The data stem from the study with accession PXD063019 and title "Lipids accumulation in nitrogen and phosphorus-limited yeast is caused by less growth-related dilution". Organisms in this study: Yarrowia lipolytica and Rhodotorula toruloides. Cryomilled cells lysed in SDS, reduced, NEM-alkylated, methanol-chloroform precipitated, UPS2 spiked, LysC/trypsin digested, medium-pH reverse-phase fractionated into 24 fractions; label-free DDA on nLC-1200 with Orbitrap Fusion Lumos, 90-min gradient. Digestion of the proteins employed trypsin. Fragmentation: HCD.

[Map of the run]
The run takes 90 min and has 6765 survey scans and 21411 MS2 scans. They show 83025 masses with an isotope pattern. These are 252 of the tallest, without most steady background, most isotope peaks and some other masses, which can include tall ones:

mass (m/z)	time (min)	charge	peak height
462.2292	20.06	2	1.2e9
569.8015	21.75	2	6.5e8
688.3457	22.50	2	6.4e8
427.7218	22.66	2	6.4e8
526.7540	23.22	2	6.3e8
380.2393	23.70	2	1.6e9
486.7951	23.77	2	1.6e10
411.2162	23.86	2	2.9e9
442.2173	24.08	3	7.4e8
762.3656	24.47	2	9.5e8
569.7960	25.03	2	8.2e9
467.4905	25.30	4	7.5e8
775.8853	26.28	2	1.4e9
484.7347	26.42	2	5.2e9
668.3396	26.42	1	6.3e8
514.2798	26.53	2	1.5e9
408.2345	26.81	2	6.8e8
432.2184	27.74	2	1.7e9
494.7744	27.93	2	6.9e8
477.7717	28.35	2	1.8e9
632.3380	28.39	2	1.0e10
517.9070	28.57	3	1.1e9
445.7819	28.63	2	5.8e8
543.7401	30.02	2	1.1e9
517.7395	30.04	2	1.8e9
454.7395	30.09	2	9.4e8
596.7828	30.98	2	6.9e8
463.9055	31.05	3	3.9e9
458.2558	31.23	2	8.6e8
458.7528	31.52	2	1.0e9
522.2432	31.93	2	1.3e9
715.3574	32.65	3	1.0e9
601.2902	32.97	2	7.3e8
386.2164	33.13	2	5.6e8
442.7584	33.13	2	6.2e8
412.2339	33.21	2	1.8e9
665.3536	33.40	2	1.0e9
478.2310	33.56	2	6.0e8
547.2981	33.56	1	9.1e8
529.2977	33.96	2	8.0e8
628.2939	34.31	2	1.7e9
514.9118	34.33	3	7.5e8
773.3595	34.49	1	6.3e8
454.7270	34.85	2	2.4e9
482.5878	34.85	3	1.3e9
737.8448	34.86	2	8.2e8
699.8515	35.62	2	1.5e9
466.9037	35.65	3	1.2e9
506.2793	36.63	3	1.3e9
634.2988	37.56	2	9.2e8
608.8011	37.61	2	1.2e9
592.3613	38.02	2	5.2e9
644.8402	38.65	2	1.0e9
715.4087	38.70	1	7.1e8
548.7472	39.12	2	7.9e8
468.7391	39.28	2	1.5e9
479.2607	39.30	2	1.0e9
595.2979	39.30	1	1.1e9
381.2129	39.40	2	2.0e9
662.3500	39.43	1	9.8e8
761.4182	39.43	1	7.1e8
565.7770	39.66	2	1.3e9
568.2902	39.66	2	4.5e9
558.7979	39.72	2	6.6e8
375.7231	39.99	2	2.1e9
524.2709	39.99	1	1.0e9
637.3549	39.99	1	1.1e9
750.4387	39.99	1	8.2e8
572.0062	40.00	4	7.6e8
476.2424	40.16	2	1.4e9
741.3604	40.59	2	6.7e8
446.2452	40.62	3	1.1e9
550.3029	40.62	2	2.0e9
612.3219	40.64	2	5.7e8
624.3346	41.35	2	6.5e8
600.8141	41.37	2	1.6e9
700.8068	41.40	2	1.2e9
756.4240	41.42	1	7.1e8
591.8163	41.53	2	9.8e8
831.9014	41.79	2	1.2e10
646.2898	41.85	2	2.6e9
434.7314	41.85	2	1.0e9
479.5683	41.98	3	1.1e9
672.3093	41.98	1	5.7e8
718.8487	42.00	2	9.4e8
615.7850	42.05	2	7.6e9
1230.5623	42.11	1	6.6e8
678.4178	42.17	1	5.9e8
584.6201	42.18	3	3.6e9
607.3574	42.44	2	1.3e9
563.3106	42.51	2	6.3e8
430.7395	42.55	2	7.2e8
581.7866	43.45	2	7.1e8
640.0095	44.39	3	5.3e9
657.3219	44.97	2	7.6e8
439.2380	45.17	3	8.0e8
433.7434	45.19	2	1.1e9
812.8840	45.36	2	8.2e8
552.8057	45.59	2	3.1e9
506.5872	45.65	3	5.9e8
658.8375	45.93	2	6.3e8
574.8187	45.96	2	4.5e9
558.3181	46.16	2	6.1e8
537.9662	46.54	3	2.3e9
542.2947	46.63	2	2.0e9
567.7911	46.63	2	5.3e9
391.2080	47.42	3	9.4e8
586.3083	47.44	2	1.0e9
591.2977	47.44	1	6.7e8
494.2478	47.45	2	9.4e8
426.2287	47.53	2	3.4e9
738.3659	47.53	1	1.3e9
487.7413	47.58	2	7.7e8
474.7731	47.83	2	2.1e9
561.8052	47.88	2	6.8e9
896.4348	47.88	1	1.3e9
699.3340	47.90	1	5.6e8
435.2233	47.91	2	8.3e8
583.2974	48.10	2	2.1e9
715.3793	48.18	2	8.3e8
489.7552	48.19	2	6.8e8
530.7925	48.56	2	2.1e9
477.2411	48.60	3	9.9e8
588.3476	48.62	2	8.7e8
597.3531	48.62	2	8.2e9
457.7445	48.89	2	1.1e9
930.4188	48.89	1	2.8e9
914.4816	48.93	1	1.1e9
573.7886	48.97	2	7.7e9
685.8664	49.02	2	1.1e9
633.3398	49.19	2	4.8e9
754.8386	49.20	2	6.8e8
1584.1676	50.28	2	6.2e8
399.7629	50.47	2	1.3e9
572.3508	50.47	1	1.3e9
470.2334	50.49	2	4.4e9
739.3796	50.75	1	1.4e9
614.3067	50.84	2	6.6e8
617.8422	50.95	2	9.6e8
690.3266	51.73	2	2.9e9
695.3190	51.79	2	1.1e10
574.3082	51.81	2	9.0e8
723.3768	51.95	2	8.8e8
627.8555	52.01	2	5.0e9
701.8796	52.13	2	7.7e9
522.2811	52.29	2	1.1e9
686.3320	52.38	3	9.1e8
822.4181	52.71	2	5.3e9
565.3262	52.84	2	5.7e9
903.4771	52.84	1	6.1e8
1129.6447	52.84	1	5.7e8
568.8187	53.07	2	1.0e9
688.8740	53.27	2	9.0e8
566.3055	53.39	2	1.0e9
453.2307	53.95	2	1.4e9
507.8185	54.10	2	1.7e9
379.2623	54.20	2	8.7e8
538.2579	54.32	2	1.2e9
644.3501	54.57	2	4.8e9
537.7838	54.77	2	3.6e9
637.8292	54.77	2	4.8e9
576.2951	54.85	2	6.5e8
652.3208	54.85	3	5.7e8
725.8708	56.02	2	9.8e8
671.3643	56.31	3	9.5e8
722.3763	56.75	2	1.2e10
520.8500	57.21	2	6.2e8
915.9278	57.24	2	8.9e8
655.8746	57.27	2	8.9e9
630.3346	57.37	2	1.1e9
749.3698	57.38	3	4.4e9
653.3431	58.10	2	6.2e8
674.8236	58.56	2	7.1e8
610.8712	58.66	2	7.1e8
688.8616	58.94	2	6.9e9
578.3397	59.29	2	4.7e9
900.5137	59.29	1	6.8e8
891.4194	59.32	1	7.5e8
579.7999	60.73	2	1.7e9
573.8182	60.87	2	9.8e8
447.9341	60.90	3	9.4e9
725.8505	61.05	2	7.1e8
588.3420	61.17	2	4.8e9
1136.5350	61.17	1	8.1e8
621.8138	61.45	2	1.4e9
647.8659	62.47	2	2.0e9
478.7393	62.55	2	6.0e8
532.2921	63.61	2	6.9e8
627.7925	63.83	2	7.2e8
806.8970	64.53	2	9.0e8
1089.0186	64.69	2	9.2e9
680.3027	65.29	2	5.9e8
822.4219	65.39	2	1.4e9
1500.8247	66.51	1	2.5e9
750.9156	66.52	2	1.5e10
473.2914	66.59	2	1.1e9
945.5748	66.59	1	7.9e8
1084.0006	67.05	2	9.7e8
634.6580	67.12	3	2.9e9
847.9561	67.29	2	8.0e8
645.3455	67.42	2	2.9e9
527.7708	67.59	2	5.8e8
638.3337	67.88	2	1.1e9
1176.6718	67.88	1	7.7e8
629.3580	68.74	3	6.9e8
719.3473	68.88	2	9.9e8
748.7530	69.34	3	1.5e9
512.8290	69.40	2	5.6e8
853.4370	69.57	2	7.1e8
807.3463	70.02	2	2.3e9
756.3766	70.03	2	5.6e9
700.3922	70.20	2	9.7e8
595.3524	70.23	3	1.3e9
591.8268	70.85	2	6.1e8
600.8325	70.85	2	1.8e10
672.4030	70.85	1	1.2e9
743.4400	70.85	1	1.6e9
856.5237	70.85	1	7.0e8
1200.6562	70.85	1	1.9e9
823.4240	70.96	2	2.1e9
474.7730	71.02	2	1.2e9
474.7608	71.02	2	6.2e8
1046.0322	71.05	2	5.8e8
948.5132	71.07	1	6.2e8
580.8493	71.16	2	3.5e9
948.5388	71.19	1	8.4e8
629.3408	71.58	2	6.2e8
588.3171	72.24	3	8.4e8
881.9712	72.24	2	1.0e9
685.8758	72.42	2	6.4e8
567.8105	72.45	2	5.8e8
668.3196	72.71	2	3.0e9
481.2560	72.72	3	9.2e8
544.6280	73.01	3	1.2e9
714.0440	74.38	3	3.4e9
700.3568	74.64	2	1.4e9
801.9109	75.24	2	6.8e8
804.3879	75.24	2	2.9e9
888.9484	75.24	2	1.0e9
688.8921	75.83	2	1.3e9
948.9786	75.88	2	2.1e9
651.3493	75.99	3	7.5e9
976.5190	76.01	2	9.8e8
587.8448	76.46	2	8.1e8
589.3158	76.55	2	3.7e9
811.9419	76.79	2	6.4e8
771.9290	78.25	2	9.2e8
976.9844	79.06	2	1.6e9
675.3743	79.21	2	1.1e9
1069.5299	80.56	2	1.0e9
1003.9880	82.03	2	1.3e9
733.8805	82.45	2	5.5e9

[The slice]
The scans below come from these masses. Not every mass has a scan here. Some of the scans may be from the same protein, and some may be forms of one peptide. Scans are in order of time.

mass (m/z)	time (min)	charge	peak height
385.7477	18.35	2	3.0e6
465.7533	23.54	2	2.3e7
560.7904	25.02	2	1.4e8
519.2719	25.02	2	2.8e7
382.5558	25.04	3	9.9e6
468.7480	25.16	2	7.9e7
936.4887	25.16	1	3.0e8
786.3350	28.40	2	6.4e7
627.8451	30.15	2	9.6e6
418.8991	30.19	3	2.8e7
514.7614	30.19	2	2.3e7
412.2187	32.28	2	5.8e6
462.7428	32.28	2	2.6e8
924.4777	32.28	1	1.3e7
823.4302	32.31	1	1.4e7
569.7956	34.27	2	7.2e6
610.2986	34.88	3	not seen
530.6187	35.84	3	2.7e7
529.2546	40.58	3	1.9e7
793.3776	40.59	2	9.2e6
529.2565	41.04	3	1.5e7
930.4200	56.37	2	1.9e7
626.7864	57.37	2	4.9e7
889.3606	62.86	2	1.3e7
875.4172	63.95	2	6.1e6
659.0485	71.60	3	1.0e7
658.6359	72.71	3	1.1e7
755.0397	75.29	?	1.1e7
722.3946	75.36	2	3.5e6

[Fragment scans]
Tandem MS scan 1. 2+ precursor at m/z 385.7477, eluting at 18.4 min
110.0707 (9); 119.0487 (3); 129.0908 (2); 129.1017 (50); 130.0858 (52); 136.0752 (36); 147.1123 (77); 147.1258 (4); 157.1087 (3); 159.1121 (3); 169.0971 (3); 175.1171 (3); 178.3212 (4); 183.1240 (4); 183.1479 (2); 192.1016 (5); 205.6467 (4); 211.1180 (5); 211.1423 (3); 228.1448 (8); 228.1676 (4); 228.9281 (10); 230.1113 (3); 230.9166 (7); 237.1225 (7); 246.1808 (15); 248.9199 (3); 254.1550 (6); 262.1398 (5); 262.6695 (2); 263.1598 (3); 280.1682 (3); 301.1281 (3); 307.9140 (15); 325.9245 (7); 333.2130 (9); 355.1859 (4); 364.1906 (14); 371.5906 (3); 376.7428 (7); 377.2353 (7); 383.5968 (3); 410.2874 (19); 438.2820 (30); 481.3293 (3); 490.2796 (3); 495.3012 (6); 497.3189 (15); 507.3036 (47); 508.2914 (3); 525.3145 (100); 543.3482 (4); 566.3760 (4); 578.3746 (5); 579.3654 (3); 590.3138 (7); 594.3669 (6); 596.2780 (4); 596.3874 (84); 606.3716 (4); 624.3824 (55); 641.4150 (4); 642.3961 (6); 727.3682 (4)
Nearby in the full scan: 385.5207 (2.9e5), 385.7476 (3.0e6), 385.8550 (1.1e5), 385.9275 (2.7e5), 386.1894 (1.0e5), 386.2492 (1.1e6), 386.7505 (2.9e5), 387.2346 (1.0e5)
First choice: RAPISVK (80%)
From: RHTO0S01e05116g1_1 (RHTO0S_01e05116g, A0A061ADQ5), if the peptide is right
Fragment annotation:
y1-H2O+: 129.10
y1-NH3+: 130.09
y1+: 147.11
internal AP: 169.10
internal PI-CO: 183.15
b2-NH3+: 211.12
internal PI: 211.14
b2+: 228.14
y2+: 246.18
b5-H2O++: 254.16
b5++: 263.16
y3+: 333.21
precursor-H2O++: 376.74
precursor-NH3++: 377.24
a4+: 410.29
b4+: 438.28
a5+: 497.32
b5-H2O+: 507.30
b5-NH3+: 508.29
b5+: 525.31
y5+: 543.35
a6+: 596.39
b6-H2O+: 606.37
b6+: 624.38

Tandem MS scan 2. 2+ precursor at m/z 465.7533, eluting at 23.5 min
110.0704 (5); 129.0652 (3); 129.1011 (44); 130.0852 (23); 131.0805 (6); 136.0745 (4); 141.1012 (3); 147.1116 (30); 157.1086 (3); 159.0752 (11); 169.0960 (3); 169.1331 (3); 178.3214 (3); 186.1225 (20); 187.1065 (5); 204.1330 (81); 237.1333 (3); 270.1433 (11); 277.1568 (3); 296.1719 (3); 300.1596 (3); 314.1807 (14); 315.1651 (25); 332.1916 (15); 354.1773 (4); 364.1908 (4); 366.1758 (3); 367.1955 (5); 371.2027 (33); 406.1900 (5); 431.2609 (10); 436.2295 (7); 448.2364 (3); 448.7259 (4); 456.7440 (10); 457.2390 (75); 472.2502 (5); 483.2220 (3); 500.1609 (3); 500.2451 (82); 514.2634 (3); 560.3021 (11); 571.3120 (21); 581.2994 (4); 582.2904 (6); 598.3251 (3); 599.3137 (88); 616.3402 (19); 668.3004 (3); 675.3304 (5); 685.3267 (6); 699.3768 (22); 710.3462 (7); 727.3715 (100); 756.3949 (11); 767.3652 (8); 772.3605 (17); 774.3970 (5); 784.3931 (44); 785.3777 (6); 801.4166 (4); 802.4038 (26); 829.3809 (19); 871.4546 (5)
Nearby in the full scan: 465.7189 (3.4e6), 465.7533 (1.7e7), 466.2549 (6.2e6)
First choice: RVDEVQGK (99%)
From: Small ribosomal subunit protein eS1 (RPS1, A0A2T0A0D2)
Fragment annotation:
y1-H2O+: 129.10
y1-NH3+: 130.09
y1+: 147.11
y2-H2O+: 186.12
y2-NH3+: 187.11
y2+: 204.13
b5++: 300.16
y3-H2O+: 314.18
y3-NH3+: 315.17
y3+: 332.19
b3-NH3+: 354.18
b6++: 364.19
b3+: 371.20
y4+: 431.26
precursor-H2O++: 456.74
precursor-NH3++: 457.24
a4+: 472.25
b4-NH3+: 483.22
b4+: 500.25
y5+: 560.30
b5-H2O+: 581.30
b5-NH3+: 582.29
b5+: 599.31
y6+: 675.33
a6+: 699.38
b6-NH3+: 710.35
b6+: 727.37
a7+: 756.39
b7-NH3+: 767.37
y7+: 774.40
b7+: 784.39

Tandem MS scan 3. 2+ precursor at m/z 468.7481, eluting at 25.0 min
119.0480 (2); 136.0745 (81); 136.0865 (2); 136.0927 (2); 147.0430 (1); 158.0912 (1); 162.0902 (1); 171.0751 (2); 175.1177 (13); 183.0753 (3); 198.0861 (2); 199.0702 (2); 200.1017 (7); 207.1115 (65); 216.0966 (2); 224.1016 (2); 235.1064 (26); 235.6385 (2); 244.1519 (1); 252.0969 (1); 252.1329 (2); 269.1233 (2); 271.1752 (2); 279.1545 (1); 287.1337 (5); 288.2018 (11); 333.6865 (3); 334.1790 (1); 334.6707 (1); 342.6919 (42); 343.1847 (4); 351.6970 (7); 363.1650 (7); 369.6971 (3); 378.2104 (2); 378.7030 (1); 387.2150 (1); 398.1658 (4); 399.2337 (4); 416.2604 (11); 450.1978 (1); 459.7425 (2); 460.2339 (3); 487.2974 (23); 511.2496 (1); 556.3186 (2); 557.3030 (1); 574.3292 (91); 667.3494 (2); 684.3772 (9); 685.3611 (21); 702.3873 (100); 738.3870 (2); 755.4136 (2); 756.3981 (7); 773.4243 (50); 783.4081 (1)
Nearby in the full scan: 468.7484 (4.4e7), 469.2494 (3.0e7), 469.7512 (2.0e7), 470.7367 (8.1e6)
First choice: YAQSAQIR (99%)
From: Small ribosomal subunit protein eS1 (RPS1, A0A2T0A0D2)
Fragment annotation:
Imm-Y: 136.07
y1-NH3+: 158.09
y1+: 175.12
internal QS-H2O: 198.09
internal AQ: 200.10
a2+: 207.11
internal QS: 216.10
b2+: 235.11
y4-NH3++: 235.64
y4++: 244.15
internal AQS-H2O: 269.12
y2-NH3+: 271.18
y5-NH3++: 279.15
internal AQS: 287.13
y2+: 288.20
y6-H2O++: 342.69
y6-NH3++: 343.18
y6++: 351.70
b3+: 363.17
y7-H2O++: 378.21
y7-NH3++: 378.70
y7++: 387.22
y3-NH3+: 399.23
y3+: 416.26
b4+: 450.20
precursor-H2O++: 459.74
precursor-NH3++: 460.23
y4+: 487.30
y5-H2O+: 556.32
y5-NH3+: 557.30
y5+: 574.33
y6-H2O+: 684.38
y6-NH3+: 685.36
y6+: 702.39
y7-H2O+: 755.41
y7-NH3+: 756.40
y7+: 773.42

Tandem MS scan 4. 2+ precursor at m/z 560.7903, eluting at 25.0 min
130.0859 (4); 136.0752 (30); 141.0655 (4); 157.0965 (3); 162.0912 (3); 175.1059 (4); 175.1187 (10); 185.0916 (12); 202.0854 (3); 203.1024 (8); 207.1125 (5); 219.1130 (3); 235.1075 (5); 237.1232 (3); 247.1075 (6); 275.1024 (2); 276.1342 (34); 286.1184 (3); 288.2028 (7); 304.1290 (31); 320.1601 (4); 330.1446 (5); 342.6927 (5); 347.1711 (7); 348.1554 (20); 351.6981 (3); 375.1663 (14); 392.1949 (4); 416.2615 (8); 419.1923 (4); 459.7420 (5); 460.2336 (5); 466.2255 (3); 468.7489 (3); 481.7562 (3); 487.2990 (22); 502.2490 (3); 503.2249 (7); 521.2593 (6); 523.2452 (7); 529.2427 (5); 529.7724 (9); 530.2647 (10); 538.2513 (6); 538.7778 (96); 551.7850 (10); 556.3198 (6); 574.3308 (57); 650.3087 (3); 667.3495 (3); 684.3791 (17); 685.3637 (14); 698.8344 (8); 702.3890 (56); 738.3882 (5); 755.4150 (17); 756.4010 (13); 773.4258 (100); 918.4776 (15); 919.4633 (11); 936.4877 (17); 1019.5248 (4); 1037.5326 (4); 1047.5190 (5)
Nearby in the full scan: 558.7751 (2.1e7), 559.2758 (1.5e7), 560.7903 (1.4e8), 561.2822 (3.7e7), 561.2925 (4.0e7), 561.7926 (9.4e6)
First choice: TT[Dehydrated]YAQSAQIR (45%); or T[Dehydrated]TYAQSAQIR (40%)
From: Small ribosomal subunit protein eS1 (RPS1, A0A2T0A0D2)
Fragment annotation under the best match:
Imm-Y: 136.08
a2+: 157.10
y1+: 175.12
b2+: 185.09
internal YA-CO: 207.11
internal T[Dehydrated]Y-CO: 219.11
internal YA: 235.11
internal T[Dehydrated]Y: 247.11
y2+: 288.20
a3+: 320.16
b3-H2O+: 330.14
y6-H2O++: 342.69
b3+: 348.16
y6++: 351.70
y3+: 416.26
b4+: 419.19
y8-H2O++: 459.74
y8-NH3++: 460.23
y8++: 468.75
y4+: 487.30
b5-H2O+: 529.24
precursor-H2O++: 551.79
y5-H2O+: 556.32
y5+: 574.33
y6-H2O+: 684.38
y6-NH3+: 685.36
y6+: 702.39
y7-H2O+: 755.42
y7-NH3+: 756.40
y7+: 773.43
y8-H2O+: 918.48
y8-NH3+: 919.46
y8+: 936.49
y9+: 1019.52

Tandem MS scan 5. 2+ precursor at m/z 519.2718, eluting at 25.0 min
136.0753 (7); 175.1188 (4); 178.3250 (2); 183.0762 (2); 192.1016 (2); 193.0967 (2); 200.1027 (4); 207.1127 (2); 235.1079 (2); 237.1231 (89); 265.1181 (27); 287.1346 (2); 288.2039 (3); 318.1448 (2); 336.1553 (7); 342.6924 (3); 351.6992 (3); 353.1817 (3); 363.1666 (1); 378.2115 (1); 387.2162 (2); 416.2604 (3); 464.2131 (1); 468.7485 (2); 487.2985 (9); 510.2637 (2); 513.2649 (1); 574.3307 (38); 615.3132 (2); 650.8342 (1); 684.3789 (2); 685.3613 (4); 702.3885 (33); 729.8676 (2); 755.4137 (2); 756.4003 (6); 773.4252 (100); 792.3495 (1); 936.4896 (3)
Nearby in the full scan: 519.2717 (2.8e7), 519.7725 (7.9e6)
Compared with scan 3, the neutral mass is about 101.05 Da heavier. The peaks in common include that scan's y2+, y3+, y4+, y5+, y6+, y6++, y7+ and y7++. Moved by the same mass: scan 3's b2+ to 336.16 (b3+ here), b3+ to 464.21 (b4+ here).
First choice: TYAQSAQIR (99%)
From: Small ribosomal subunit protein eS1 (RPS1, A0A2T0A0D2)
Fragment annotation:
Imm-Y: 136.08
y1+: 175.12
internal AQ: 200.10
internal YA-CO: 207.11
internal YA: 235.11
a2+: 237.12
b2+: 265.12
internal AQS: 287.13
y2+: 288.20
b3-H2O+: 318.14
b3+: 336.16
y6-H2O++: 342.69
y6++: 351.70
internal YAQ: 363.17
y7-H2O++: 378.21
y7++: 387.22
y3+: 416.26
b4+: 464.21
y8++: 468.75
y4+: 487.30
precursor-H2O++: 510.26
y5+: 574.33
y6-H2O+: 684.38
y6-NH3+: 685.36
y6+: 702.39
y7-H2O+: 755.41
y7-NH3+: 756.40
y7+: 773.43
y8+: 936.49

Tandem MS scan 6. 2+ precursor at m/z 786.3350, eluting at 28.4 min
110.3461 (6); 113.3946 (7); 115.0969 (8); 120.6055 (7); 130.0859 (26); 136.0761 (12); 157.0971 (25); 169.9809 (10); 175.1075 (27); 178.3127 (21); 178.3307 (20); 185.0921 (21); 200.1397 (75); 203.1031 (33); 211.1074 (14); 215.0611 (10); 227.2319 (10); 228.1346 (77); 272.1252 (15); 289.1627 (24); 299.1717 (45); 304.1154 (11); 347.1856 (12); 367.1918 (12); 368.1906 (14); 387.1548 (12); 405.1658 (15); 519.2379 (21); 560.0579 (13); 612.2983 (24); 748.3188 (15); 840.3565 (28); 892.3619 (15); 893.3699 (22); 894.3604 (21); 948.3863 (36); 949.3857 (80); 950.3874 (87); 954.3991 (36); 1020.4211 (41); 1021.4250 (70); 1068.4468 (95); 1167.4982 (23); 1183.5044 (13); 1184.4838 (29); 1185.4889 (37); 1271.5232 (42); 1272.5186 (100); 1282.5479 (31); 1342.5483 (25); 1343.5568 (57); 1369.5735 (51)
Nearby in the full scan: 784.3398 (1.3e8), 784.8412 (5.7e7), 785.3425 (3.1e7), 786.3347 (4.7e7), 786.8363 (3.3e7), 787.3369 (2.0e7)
First choice: TTSDVNNC[Nethylmaleimide]GSTGYK (99%)
From: Proteophosphoglycan 5 (FGENESH: predicted gene_8.199, A0A0K3CHR2)
Fragment annotation:
y1-NH3+: 130.09
Imm-Y: 136.08
a2+: 175.11
b2-H2O+: 185.09
b2+: 203.10
b3-H2O+: 272.13
internal TSD: 304.12
y3+: 367.19
b4-H2O+: 387.15
b4+: 405.17
y6+: 612.30
y7+: 840.36
y8+: 954.40
y9+: 1068.45
y10+: 1167.50
y11+: 1282.55
y12+: 1369.57

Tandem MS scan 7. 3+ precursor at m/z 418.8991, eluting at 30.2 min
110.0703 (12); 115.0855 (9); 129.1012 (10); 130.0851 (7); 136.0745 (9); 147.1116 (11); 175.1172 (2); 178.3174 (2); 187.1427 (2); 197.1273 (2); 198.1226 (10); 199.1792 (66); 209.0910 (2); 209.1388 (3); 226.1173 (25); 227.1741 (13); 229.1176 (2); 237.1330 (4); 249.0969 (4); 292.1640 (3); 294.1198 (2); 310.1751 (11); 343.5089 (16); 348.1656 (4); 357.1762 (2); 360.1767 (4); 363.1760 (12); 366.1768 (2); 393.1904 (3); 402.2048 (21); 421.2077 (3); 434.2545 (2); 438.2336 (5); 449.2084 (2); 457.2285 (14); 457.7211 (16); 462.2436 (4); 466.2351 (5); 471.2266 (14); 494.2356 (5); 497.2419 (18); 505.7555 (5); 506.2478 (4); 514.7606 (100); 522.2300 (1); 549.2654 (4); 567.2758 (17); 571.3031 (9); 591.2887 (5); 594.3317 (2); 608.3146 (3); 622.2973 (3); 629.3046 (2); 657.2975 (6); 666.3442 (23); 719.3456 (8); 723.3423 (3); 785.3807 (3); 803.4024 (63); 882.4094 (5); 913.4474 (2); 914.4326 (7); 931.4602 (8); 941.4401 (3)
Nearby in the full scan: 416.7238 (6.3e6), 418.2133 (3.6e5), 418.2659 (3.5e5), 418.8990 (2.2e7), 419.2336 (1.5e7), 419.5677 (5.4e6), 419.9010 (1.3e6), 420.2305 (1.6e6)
First choice: ILPQHVEQYK (99%)
From: RHTO0S30e00826g1_1 (RHTO0S_30e00826g, A0A061BIA6)
Fragment annotation:
Imm-H: 110.07
y1-H2O+: 129.10
y1-NH3+: 130.09
Imm-Y: 136.07
y1+: 147.11
internal PQ-CO: 198.12
a2+: 199.18
internal HV-CO: 209.14
internal PQ: 226.12
b2+: 227.17
internal VE: 229.12
internal HV: 237.13
y2-H2O+: 292.16
y2+: 310.18
y8+++: 343.51
internal HVE-H2O: 348.17
internal VEQ: 357.18
internal PQH: 363.18
internal HVE: 366.18
y6++: 402.20
y3-NH3+: 421.21
y3+: 438.23
y7-H2O++: 457.23
y7-NH3++: 457.72
internal PQHV: 462.24
y7++: 466.24
internal QHVE: 494.24
y8-H2O++: 505.76
y8-NH3++: 506.25
y8++: 514.76
y4-H2O+: 549.27
y4+: 567.28
y9++: 571.30
internal PQHVE: 591.29
y5+: 666.34
internal PQHVEQ: 719.35
y6+: 803.40
y7-H2O+: 913.45
y7-NH3+: 914.43
y7+: 931.46

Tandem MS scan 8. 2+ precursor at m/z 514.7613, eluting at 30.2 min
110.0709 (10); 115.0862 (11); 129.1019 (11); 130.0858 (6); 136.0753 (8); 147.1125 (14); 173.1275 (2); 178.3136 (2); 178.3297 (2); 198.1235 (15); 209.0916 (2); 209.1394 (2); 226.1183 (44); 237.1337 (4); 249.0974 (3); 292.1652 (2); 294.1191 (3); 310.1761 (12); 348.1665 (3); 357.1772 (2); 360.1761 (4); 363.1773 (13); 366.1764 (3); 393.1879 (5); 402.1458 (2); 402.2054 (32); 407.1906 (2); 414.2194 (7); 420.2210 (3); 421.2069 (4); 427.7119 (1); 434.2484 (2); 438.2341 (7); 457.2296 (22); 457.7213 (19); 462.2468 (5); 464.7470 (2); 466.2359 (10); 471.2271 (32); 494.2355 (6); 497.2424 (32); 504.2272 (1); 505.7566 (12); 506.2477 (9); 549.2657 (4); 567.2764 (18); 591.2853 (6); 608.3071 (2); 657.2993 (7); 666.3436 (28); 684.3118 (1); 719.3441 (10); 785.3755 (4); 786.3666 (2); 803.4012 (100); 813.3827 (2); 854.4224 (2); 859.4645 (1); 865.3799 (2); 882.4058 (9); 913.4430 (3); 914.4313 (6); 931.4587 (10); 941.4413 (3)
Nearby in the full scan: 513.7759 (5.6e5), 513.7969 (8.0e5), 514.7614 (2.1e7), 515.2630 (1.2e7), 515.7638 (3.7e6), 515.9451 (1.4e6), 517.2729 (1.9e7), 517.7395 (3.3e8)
Relative to scan 7, the neutral mass is about 226.17 Da lighter. The two peak together, so the shorter may have broken off the longer in the ion source. Shared peaks include scan 7's y2+, y3+, y4+, y5+, y6+, y6++, y7+ and y7++.
First choice: PQHVEQYK (99%)
From: RHTO0S30e00826g1_1 (RHTO0S_30e00826g, A0A061BIA6)
Fragment annotation:
Imm-H: 110.07
y1-H2O+: 129.10
y1-NH3+: 130.09
Imm-Y: 136.08
y1+: 147.11
a2+: 198.12
b2-NH3+: 209.09
internal HV-CO: 209.14
b2+: 226.12
internal HV: 237.13
y2-H2O+: 292.17
y2+: 310.18
internal HVE-H2O: 348.17
internal VEQ: 357.18
b6++: 360.18
b3+: 363.18
internal HVE: 366.18
y6++: 402.21
y3-H2O+: 420.22
y3-NH3+: 421.21
a4+: 434.25
y3+: 438.23
y7-H2O++: 457.23
y7-NH3++: 457.72
b4+: 462.25
y7++: 466.24
internal QHVE: 494.24
precursor-H2O++: 505.76
precursor-NH3++: 506.25
y4-H2O+: 549.27
y4+: 567.28
b5+: 591.29
y5+: 666.34
b6+: 719.34
y6+: 803.40
b7-NH3+: 865.38
b7+: 882.41
y7-H2O+: 913.44
y7-NH3+: 914.43
y7+: 931.46

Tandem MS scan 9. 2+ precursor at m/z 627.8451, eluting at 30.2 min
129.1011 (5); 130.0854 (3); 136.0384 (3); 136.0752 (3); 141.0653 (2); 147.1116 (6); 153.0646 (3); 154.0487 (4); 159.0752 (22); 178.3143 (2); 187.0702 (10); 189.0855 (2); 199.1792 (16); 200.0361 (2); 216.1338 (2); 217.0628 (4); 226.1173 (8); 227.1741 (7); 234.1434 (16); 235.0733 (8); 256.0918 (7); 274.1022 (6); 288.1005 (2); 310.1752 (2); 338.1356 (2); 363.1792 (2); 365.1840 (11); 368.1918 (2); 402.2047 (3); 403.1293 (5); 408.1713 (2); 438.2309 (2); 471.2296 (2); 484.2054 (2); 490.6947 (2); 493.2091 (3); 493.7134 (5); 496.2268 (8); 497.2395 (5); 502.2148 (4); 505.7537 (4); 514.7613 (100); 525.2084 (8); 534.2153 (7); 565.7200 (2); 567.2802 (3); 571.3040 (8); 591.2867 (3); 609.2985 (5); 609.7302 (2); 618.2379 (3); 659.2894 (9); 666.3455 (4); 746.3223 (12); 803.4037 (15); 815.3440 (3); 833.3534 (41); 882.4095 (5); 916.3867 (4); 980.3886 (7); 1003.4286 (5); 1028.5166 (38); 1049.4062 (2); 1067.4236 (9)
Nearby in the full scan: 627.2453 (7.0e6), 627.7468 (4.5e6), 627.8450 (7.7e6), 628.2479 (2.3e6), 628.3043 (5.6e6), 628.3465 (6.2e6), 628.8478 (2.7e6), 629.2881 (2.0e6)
Same neutral mass as scan 7, at another charge and at about the same time. The peaks in common include scan 7's y2+, y3+, y4+, y5+, y6+, y6++, y8++ and y9++.
First choice: ILPQHVEQYK (99%)
From: RHTO0S30e00826g1_1 (RHTO0S_30e00826g, A0A061BIA6)
Fragment annotation:
y1-H2O+: 129.10
y1-NH3+: 130.09
Imm-Y: 136.08
y1+: 147.11
a2+: 199.18
internal PQ: 226.12
b2+: 227.17
y2+: 310.18
internal PQH: 363.18
y6++: 402.20
y3+: 438.23
y8-H2O++: 505.75
y8++: 514.76
y4+: 567.28
y9++: 571.30
internal PQHVE: 591.29
y5+: 666.35
y6+: 803.40
y8+: 1028.52
Another precursor seems to contribute: DASM[Oxidation]SSYMMSK/2 at m/z 627.25, with b2+ 187.07, y2+ 234.14, b3+ 274.10, y3+ 365.18, y4+ 496.23, y5+ 659.29, y6+ 746.32, y7+ 833.35, y8+ 980.39, y9+ 1067.42

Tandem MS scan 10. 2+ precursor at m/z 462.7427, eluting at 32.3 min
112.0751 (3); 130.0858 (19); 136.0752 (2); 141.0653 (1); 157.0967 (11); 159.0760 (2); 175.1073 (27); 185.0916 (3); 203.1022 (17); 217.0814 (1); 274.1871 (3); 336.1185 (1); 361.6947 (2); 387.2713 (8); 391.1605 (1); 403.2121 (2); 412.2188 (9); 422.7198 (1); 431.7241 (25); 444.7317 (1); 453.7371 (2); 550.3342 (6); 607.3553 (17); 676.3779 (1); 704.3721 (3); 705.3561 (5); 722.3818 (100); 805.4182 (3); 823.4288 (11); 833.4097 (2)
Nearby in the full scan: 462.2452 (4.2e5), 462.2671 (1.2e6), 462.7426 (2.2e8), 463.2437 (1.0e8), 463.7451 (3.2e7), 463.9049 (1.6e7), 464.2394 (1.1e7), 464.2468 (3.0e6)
First choice: TTDGYLVR (99%)
From: Small ribosomal subunit protein eS1 (RPS1, A0A2T0A0D2)
Fragment annotation:
Imm-Y: 136.08
a2+: 175.11
b2-H2O+: 185.09
b2+: 203.10
internal TD: 217.08
y2+: 274.19
internal DGY: 336.12
y6++: 361.69
y3+: 387.27
y7-H2O++: 403.21
y7++: 412.22
precursor-H2O++: 453.74
y4+: 550.33
y5+: 607.36
y6-H2O+: 704.37
y6-NH3+: 705.36
y6+: 722.38
y7-H2O+: 805.42
y7+: 823.43

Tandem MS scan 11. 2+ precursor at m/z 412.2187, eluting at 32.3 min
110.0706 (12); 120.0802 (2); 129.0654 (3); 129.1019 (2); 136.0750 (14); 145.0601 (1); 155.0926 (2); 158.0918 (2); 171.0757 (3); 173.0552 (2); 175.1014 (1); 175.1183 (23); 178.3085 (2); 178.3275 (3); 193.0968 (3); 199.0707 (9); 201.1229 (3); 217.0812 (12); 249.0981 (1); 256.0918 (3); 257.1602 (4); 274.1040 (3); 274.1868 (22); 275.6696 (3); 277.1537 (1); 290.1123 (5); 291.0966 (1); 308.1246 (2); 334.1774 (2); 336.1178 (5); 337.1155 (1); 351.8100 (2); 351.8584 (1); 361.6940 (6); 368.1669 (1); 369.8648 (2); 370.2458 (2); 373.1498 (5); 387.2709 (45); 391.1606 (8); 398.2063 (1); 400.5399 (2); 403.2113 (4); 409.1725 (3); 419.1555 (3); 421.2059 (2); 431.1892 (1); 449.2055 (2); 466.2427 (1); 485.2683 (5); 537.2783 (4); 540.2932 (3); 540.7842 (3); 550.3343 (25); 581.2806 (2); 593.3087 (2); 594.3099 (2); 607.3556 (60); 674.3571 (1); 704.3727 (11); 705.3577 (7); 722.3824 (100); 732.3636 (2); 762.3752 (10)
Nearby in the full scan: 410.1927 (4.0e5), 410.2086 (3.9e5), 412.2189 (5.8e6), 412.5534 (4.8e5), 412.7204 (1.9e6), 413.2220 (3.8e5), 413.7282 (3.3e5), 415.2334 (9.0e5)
Compared with scan 10, the neutral mass is about 101.05 Da lighter. The two peak together, so the shorter may have broken off the longer in the ion source. The peaks in common include scan 10's y2+, y3+, y4+, y5+, y6+ and y6++.
First choice: TDGYLVR (99%)
From: Small ribosomal subunit protein eS1 (RPS1, A0A2T0A0D2)
Fragment annotation:
Imm-Y: 136.08
internal DG-CO: 145.06
y1-NH3+: 158.09
internal DG: 173.06
y1+: 175.12
b2-H2O+: 199.07
b2+: 217.08
b3-H2O+: 256.09
y2-NH3+: 257.16
b3+: 274.10
y2+: 274.19
y4++: 275.67
internal YL: 277.15
internal GYL: 334.18
internal DGY: 336.12
y6++: 361.69
y3-NH3+: 370.25
y3+: 387.27
precursor-H2O++: 403.21
b4-H2O+: 419.16
internal DGYL: 449.21
y4+: 550.33
y5+: 607.36
y6-H2O+: 704.37
y6-NH3+: 705.36
y6+: 722.38

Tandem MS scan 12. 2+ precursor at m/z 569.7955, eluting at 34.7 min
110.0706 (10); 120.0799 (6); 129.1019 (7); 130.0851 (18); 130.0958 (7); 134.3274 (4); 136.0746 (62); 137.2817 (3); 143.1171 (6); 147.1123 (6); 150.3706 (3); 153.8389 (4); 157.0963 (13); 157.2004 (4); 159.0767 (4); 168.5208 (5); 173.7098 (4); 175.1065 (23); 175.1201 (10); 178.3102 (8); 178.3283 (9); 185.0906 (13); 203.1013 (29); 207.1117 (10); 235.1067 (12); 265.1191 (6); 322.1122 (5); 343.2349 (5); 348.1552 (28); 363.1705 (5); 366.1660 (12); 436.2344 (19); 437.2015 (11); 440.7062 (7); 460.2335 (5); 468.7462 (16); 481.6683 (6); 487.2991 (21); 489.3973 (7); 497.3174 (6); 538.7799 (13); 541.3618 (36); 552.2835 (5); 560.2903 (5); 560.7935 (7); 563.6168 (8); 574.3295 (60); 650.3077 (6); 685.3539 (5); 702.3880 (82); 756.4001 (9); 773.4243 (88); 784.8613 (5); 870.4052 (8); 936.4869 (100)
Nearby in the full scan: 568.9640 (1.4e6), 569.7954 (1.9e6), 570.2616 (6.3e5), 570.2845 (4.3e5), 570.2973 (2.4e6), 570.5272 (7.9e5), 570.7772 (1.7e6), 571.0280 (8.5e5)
Compared with scan 5, this peptide measures about 101.05 Da heavier. Shared peaks include that scan's y1+, y4+, y5+, y6+, y7+, y8+ and y8++. Shifted by that mass: scan 5's b2+ to 366.17 (b3+ here), b3+ to 437.20 (b4+ here).
First choice: TTYAQSAQIR (99%)
From: Small ribosomal subunit protein eS1 (RPS1, A0A2T0A0D2)
Fragment annotation:
Imm-Y: 136.07
internal SA: 159.08
a2+: 175.11
y1+: 175.12
b2-H2O+: 185.09
b2+: 203.10
internal YA-CO: 207.11
internal YA: 235.11
internal TY: 265.12
b3-H2O+: 348.16
b3+: 366.17
b4+: 437.20
y8-NH3++: 460.23
y8++: 468.75
y4+: 487.30
precursor-H2O++: 560.79
y5+: 574.33
y6-NH3+: 685.35
y6+: 702.39
y7-NH3+: 756.40
y7+: 773.42
y8+: 936.49

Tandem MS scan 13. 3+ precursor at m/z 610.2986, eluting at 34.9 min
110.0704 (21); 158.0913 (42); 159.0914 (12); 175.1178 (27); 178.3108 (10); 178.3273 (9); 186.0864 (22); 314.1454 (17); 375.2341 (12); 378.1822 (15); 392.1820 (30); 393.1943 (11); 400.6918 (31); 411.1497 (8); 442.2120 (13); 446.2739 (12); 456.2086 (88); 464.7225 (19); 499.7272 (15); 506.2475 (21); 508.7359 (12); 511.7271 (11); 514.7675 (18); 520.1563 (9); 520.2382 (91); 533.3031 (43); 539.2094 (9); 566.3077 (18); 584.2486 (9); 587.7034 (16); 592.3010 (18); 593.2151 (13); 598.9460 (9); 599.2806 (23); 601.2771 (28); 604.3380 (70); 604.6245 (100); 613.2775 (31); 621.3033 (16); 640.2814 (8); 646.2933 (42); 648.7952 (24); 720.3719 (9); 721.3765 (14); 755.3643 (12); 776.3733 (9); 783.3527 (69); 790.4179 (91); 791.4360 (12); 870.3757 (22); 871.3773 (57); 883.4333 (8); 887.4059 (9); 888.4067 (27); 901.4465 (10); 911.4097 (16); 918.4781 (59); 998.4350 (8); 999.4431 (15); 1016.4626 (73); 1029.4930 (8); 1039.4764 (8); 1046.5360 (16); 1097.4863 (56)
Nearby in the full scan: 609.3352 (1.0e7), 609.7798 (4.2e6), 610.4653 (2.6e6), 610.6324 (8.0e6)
First choice: SRSWEHQQWASTVAR (99%)
From: RHTO0S30e00826g1_1 (RHTO0S_30e00826g, A0A061BIA6)
Fragment annotation:
Imm-H: 110.07
y1-NH3+: 158.09
Imm-W: 159.09
y1+: 175.12
b3-NH3+: 314.15
b6++: 392.18
y4+: 446.27
b7++: 456.21
b8-NH3++: 511.73
y9-H2O++: 514.77
b8++: 520.24
y5+: 533.30
y10++: 592.30
y6+: 604.34
precursor-NH3+++: 604.62
b9++: 613.28
b10-NH3++: 640.28
b5+: 646.29
b10++: 648.80
b6+: 783.35
y7+: 790.42
y8-NH3+: 901.45
b7+: 911.41
y8+: 918.48
b8+: 1039.48
y9+: 1046.54

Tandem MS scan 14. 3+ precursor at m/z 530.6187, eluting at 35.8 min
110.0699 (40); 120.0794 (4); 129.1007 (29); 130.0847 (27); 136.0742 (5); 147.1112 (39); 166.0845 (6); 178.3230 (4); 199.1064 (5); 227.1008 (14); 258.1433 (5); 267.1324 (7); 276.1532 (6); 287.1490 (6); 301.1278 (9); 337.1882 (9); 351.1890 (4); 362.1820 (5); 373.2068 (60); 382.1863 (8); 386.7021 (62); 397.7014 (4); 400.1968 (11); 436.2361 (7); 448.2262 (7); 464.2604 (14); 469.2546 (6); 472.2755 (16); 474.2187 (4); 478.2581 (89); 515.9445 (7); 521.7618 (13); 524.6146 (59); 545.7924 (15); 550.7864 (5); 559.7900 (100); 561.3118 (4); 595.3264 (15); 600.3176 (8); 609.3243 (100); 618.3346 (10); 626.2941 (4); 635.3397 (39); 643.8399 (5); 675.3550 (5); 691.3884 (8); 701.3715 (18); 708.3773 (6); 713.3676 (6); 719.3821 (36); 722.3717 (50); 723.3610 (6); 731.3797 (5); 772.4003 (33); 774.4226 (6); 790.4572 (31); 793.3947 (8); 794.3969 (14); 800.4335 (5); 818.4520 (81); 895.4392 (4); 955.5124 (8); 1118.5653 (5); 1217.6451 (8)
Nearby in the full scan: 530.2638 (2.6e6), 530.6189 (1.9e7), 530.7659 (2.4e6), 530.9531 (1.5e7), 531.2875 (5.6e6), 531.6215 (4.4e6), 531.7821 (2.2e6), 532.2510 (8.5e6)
First choice: FRASVGTVHYVPEK (99%)
From: RHTO0S01e05116g1_1 (RHTO0S_01e05116g, A0A061ADQ5)
Fragment annotation:
Imm-H: 110.07
Imm-F: 120.08
y1-H2O+: 129.10
y1-NH3+: 130.08
Imm-Y: 136.07
y1+: 147.11
internal PE-CO: 199.11
internal PE: 227.10
y2-H2O+: 258.14
y2+: 276.15
b2-NH3+: 287.15
internal HY: 301.13
b7-H2O++: 351.19
y3+: 373.21
y6++: 386.70
internal VHY: 400.20
y7++: 436.24
b9-H2O++: 469.25
y4+: 472.28
b9++: 478.26
precursor-H2O+++: 524.61
b10-H2O++: 550.79
b10++: 559.79
b5+: 561.31
b11++: 609.32
b6+: 618.33
y5+: 635.34
y12++: 643.84
a7+: 691.39
b7-H2O+: 701.37
b13-H2O++: 713.37
b7+: 719.38
b13++: 722.37
y6+: 772.40
a8+: 790.46
b8-H2O+: 800.43
b8+: 818.45
b9+: 955.51
b10+: 1118.57
b11+: 1217.65

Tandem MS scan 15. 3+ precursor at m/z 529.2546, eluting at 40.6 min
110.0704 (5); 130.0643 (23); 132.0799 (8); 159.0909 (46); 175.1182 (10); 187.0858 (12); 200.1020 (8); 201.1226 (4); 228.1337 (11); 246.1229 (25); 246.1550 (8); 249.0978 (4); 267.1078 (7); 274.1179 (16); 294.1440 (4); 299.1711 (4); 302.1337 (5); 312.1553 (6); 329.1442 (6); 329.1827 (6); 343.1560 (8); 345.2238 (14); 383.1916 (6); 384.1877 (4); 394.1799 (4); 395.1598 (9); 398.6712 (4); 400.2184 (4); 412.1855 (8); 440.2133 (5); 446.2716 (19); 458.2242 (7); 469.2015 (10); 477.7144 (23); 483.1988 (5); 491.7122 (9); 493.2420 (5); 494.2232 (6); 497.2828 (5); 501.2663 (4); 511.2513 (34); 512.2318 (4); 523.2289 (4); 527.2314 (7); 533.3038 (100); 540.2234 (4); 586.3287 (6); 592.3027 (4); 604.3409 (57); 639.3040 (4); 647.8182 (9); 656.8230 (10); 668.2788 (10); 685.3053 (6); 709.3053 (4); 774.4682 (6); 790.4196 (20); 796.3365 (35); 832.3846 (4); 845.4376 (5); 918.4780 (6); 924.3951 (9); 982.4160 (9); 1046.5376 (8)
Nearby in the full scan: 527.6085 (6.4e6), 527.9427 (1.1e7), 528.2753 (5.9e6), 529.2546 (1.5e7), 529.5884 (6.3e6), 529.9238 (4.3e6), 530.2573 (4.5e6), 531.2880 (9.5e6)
Against scan 13, this peptide measures about 243.13 Da lighter. Shared peaks include that scan's y1+, y4+, y5+, y6+, y7+, y8+, y9+ and y10++. Moved by the same mass, divided by the ion's charge: that scan's b6+ to 540.22 (b4+ here), b7+ to 668.28 (b5+ here), b8+ to 796.34 (b6+ here), b8++ to 398.67 (b6++ here), b9++ to 491.71 (b7++ here).
First choice: SWEHQQWASTVAR (99%)
From: RHTO0S30e00826g1_1 (RHTO0S_30e00826g, A0A061BIA6)
Fragment annotation:
Imm-H: 110.07
Imm-W: 159.09
y1+: 175.12
internal TV: 201.12
a2+: 246.12
y2+: 246.16
internal EH-H2O: 249.10
internal EH: 267.11
b2+: 274.12
y3+: 345.22
internal HQQ: 394.18
b6++: 398.67
y4+: 446.27
b7-NH3++: 483.20
b7++: 491.71
internal EHQQ: 523.23
b8++: 527.23
y5+: 533.30
b4+: 540.22
y6-H2O+: 586.33
y10++: 592.30
y6+: 604.34
y11-H2O++: 647.82
y11++: 656.82
b5+: 668.28
y7+: 790.42
b6+: 796.34
y8+: 918.48
b7+: 982.42
y9+: 1046.54

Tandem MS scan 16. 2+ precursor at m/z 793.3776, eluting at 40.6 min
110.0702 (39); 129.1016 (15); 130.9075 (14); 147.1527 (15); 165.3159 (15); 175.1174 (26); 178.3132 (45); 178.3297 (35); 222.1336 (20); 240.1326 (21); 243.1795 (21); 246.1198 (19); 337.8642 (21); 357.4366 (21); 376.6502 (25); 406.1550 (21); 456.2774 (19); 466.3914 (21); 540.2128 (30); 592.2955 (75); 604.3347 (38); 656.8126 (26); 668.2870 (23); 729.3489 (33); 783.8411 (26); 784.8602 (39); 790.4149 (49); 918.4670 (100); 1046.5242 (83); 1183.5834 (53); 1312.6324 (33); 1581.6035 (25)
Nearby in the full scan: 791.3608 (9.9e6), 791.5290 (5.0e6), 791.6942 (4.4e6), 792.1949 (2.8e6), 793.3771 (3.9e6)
Same neutral mass as scan 15, at another charge and at about the same time. Shared peaks include scan 15's b4+, y1+, y6+, y7+, y8+, y9+, y10++ and y11++.
First choice: SWEHQQWASTVAR (99%)
From: RHTO0S30e00826g1_1 (RHTO0S_30e00826g, A0A061BIA6)
Fragment annotation:
Imm-H: 110.07
y1+: 175.12
a2+: 246.12
b4+: 540.21
y10++: 592.30
y6+: 604.33
y11++: 656.81
precursor-NH3++: 784.86
y7+: 790.41
y8+: 918.47
y9+: 1046.52
y10+: 1183.58
y11+: 1312.63

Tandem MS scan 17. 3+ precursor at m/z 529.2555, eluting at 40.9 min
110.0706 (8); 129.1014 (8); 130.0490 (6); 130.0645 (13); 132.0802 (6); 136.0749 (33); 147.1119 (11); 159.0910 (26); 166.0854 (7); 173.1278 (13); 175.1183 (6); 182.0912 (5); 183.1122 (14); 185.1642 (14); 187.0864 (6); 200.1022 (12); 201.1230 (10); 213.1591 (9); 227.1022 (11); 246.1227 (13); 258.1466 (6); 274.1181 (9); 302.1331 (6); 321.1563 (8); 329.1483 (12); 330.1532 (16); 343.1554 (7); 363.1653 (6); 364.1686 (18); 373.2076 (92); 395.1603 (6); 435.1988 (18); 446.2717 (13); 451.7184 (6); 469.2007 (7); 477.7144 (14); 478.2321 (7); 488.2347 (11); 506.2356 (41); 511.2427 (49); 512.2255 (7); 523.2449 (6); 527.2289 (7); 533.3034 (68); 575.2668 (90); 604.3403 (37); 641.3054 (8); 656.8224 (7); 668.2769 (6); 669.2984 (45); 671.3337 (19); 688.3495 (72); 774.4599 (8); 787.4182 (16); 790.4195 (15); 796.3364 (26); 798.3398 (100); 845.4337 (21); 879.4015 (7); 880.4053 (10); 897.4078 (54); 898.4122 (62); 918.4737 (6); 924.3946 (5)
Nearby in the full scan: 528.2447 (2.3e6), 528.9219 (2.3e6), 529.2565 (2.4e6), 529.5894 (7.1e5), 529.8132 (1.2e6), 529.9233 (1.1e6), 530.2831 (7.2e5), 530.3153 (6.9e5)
Same precursor as scan 15 and at about the same time. The peaks in common include that scan's b8++, y1+, y4+, y5+, y6+, y7+, y8+ and y11++.
First choice: SWEHQQWASTVAR (99%)
From: RHTO0S30e00826g1_1 (RHTO0S_30e00826g, A0A061BIA6)
Fragment annotation:
Imm-H: 110.07
Imm-W: 159.09
y1+: 175.12
a2+: 246.12
y5-H2O++: 258.15
b2+: 274.12
y4+: 446.27
b8++: 527.23
y5+: 533.30
y6+: 604.34
y11++: 656.82
b5+: 668.28
y7+: 790.42
b6+: 796.34
y8+: 918.47

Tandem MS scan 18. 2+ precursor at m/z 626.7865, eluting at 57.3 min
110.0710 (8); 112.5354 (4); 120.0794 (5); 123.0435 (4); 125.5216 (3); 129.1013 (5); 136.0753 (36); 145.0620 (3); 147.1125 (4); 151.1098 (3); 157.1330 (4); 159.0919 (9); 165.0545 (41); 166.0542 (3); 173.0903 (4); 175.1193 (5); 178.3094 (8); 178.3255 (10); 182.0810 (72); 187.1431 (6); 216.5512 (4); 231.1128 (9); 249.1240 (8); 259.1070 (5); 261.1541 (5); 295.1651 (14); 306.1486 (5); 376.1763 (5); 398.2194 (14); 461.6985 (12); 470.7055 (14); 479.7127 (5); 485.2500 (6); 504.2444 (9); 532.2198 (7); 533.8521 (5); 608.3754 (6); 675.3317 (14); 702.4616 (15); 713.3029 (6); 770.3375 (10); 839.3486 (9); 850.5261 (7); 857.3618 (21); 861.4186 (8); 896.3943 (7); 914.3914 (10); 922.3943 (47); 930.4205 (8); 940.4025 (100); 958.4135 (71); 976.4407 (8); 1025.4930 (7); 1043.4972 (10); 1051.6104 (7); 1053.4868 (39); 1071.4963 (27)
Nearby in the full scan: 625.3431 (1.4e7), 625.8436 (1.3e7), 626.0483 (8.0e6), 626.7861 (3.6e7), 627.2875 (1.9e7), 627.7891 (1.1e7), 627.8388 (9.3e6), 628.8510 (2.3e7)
First choice: LFHSC[Nethylmaleimide]GSTIY (99%)
From: RHTO0S01e03818g1_1 (RHTO0S_01e03818g, A0A061ALM3)
Fragment annotation:
Imm-H: 110.07
Imm-F: 120.08
Imm-Y: 136.08
internal GS: 145.06
y1+: 182.08
y2+: 295.17
b3+: 398.22
b8-H2O++: 470.71
b8++: 479.71
b4+: 485.25
b5+: 713.30
b6+: 770.34
b7-H2O+: 839.35
b7+: 857.36
a8+: 930.42
b8-H2O+: 940.40
b8+: 958.41
a9+: 1043.50
b9-H2O+: 1053.49
b9+: 1071.50

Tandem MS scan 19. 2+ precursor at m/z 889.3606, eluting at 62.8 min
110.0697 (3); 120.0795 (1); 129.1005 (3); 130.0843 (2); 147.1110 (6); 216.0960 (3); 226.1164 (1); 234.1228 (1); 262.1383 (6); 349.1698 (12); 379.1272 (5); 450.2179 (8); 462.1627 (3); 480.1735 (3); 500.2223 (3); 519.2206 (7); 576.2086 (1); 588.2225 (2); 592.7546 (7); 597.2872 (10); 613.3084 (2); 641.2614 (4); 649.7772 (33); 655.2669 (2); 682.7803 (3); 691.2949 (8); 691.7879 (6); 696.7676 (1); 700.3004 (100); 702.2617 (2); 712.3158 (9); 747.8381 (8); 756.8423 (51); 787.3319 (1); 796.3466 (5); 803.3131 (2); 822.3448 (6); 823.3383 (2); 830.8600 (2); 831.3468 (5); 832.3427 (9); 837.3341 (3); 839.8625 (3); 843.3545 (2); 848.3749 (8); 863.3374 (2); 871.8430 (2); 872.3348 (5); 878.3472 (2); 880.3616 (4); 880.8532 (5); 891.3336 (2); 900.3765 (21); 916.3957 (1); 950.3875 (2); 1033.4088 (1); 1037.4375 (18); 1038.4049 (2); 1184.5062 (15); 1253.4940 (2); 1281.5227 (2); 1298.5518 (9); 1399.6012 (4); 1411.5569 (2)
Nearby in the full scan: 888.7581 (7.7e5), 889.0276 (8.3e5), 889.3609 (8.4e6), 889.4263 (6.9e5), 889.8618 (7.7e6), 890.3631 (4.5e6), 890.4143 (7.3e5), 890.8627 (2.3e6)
First choice: NC[Trioxidation]LTNFHGMDFTSDK (90%)
From: Small ribosomal subunit protein eS1 (RPS1, A0A2T0A0D2)
Fragment annotation:
Imm-H: 110.07
Imm-F: 120.08
y1-H2O+: 129.10
y1-NH3+: 130.08
y1+: 147.11
internal TN: 216.10
y2+: 262.14
y3+: 349.17
b3+: 379.13
y4+: 450.22
b4-H2O+: 462.16
b4+: 480.17
internal TNFH: 500.22
y9++: 519.22
b5-H2O+: 576.21
y10++: 592.75
y5+: 597.29
y11-NH3++: 641.26
y11++: 649.78
y12-H2O++: 691.29
y12-NH3++: 691.79
y12++: 700.30
y6+: 712.32
y13-H2O++: 747.84
y13++: 756.84
y14-H2O++: 823.34
y14++: 832.34
y7+: 843.35
b7+: 878.35
precursor-H2O++: 880.36
precursor-NH3++: 880.85
y8+: 900.38
y9+: 1037.44
y10+: 1184.51
y11-NH3+: 1281.52
y11+: 1298.55
y12+: 1399.60
b12-H2O+: 1411.56

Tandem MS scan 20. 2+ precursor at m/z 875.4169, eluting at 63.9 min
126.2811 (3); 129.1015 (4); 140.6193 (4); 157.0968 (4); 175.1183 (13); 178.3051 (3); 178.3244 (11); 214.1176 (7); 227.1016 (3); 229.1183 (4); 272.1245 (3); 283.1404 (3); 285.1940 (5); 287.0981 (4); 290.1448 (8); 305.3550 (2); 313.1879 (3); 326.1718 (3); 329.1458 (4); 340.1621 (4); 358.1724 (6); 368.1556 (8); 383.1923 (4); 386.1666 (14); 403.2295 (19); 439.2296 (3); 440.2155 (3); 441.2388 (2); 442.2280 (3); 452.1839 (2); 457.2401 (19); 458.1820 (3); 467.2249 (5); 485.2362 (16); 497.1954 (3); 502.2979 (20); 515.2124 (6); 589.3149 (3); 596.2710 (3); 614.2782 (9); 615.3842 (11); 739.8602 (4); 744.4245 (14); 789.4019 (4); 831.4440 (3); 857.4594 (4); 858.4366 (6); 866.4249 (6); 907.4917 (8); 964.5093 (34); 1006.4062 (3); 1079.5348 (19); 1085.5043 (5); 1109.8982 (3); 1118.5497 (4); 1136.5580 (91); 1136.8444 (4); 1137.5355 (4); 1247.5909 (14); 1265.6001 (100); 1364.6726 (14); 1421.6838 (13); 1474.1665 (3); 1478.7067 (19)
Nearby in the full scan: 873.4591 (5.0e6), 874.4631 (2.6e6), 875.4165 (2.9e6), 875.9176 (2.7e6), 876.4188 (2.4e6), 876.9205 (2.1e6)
First choice: GDVGGVEGDGYEIVLDR (99%)
From: DUF7923 domain-containing protein (FGENESH: predicted gene_2.144, A0A0K3C5Z2)
Fragment annotation:
internal VG-CO: 129.10
internal VG: 157.10
y1+: 175.12
internal VGG: 214.12
internal VE: 229.12
b3+: 272.12
y2+: 290.14
internal VGGV: 313.19
b4+: 329.15
a5+: 358.17
b5-H2O+: 368.16
b5+: 386.17
y3+: 403.23
a6+: 457.24
b6-H2O+: 467.22
b6+: 485.24
y4+: 502.30
b7-H2O+: 596.27
b7+: 614.28
y5+: 615.38
y14++: 739.86
y6+: 744.42
y15++: 789.40
y7+: 907.49
y8+: 964.51
b11+: 1006.41
y9+: 1079.53
y10-H2O+: 1118.55
y10+: 1136.56
y11-H2O+: 1247.59
y11+: 1265.60
y12+: 1364.67
y13+: 1421.68
y14+: 1478.71

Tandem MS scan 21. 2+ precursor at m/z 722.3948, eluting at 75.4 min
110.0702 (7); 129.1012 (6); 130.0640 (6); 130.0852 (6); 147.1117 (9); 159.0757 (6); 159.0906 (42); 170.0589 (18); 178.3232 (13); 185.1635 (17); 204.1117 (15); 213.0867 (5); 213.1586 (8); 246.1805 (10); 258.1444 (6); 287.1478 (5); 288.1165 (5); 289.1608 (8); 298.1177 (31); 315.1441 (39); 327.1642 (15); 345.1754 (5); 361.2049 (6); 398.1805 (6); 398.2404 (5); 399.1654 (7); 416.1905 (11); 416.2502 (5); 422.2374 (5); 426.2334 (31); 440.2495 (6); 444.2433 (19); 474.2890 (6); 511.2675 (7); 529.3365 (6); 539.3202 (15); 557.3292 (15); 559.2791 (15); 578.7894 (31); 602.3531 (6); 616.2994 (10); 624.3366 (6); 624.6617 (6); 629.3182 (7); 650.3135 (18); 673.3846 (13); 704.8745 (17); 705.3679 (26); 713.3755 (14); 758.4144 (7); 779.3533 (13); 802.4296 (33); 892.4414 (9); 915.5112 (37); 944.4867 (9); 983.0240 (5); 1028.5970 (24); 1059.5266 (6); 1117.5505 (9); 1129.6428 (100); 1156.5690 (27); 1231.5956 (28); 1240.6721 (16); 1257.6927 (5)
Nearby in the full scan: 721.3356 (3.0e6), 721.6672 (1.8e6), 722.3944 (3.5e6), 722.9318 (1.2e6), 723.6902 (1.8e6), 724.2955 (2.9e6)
First choice: WQTLIEAQLDVK (99%)
From: Small ribosomal subunit protein eS1 (RPS1, A0A2T0A0D2)
Fragment annotation:
y1-H2O+: 129.10
y1-NH3+: 130.09
y1+: 147.11
Imm-W: 159.09
y2+: 246.18
a2+: 287.15
b2-NH3+: 298.12
b2+: 315.14
y3+: 361.20
b3-H2O+: 398.18
b3-NH3+: 399.17
b3+: 416.19
y4+: 474.29
b4-H2O+: 511.27
y5+: 602.35
y6+: 673.38
y7+: 802.43
y8+: 915.51
y9+: 1028.60
y10+: 1129.64
y11-NH3+: 1240.67
y11+: 1257.69

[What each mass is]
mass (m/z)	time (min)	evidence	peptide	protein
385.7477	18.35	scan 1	RAPISVK (uncertain)	RHTO0S01e05116g1_1 (A0A061ADQ5), if the peptide is right
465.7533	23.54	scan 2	RVDEVQGK	RPS1
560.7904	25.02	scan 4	TT[Dehydrated]YAQSAQIR (site uncertain)	RPS1
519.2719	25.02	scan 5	TYAQSAQIR	RPS1
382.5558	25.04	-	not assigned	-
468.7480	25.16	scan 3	YAQSAQIR	RPS1
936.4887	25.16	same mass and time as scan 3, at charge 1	YAQSAQIR	RPS1
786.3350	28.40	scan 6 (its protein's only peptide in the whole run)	TTSDVNNC[Nethylmaleimide]GSTGYK	Proteophosphoglycan 5 (A0A0K3CHR2) (rests on one peptide)
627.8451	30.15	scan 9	ILPQHVEQYK	RHTO0S30e00826g1_1 (A0A061BIA6)
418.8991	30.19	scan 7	ILPQHVEQYK	RHTO0S30e00826g1_1 (A0A061BIA6)
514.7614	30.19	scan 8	PQHVEQYK	RHTO0S30e00826g1_1 (A0A061BIA6)
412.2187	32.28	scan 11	TDGYLVR	RPS1
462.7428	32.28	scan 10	TTDGYLVR	RPS1
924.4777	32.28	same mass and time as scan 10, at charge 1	TTDGYLVR	RPS1
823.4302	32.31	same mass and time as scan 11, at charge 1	TDGYLVR	RPS1
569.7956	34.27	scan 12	TTYAQSAQIR	RPS1
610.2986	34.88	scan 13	SRSWEHQQWASTVAR	RHTO0S30e00826g1_1 (A0A061BIA6)
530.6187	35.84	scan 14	FRASVGTVHYVPEK	RHTO0S01e05116g1_1 (A0A061ADQ5)
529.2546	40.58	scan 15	SWEHQQWASTVAR	RHTO0S30e00826g1_1 (A0A061BIA6)
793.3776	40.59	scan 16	SWEHQQWASTVAR	RHTO0S30e00826g1_1 (A0A061BIA6)
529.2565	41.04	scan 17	SWEHQQWASTVAR	RHTO0S30e00826g1_1 (A0A061BIA6)
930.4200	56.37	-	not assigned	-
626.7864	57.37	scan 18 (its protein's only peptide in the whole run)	LFHSC[Nethylmaleimide]GSTIY	RHTO0S01e03818g1_1 (A0A061ALM3) (rests on one peptide)
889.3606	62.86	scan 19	NC[Trioxidation]LTNFHGMDFTSDK	RPS1
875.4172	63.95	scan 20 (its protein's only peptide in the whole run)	GDVGGVEGDGYEIVLDR	DUF7923 domain-containing protein (A0A0K3C5Z2) (rests on one peptide)
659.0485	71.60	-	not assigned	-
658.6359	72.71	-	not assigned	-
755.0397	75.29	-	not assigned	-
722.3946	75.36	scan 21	WQTLIEAQLDVK	RPS1

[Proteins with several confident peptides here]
- Scans 2, 3, 4, 5, 10, 11, 12, 19 and 21: 8 peptides of Small ribosomal subunit protein eS1 (RPS1, A0A2T0A0D2). These scans cover residues 87-109, 117-136 and 153-162 of its 257 residues.
- Scans 7, 8, 9, 13, 15, 16 and 17: 4 peptides of RHTO0S30e00826g1_1 (RHTO0S_30e00826g, A0A061BIA6). These scans cover residues 94-103 and 264-278 of its 300 residues.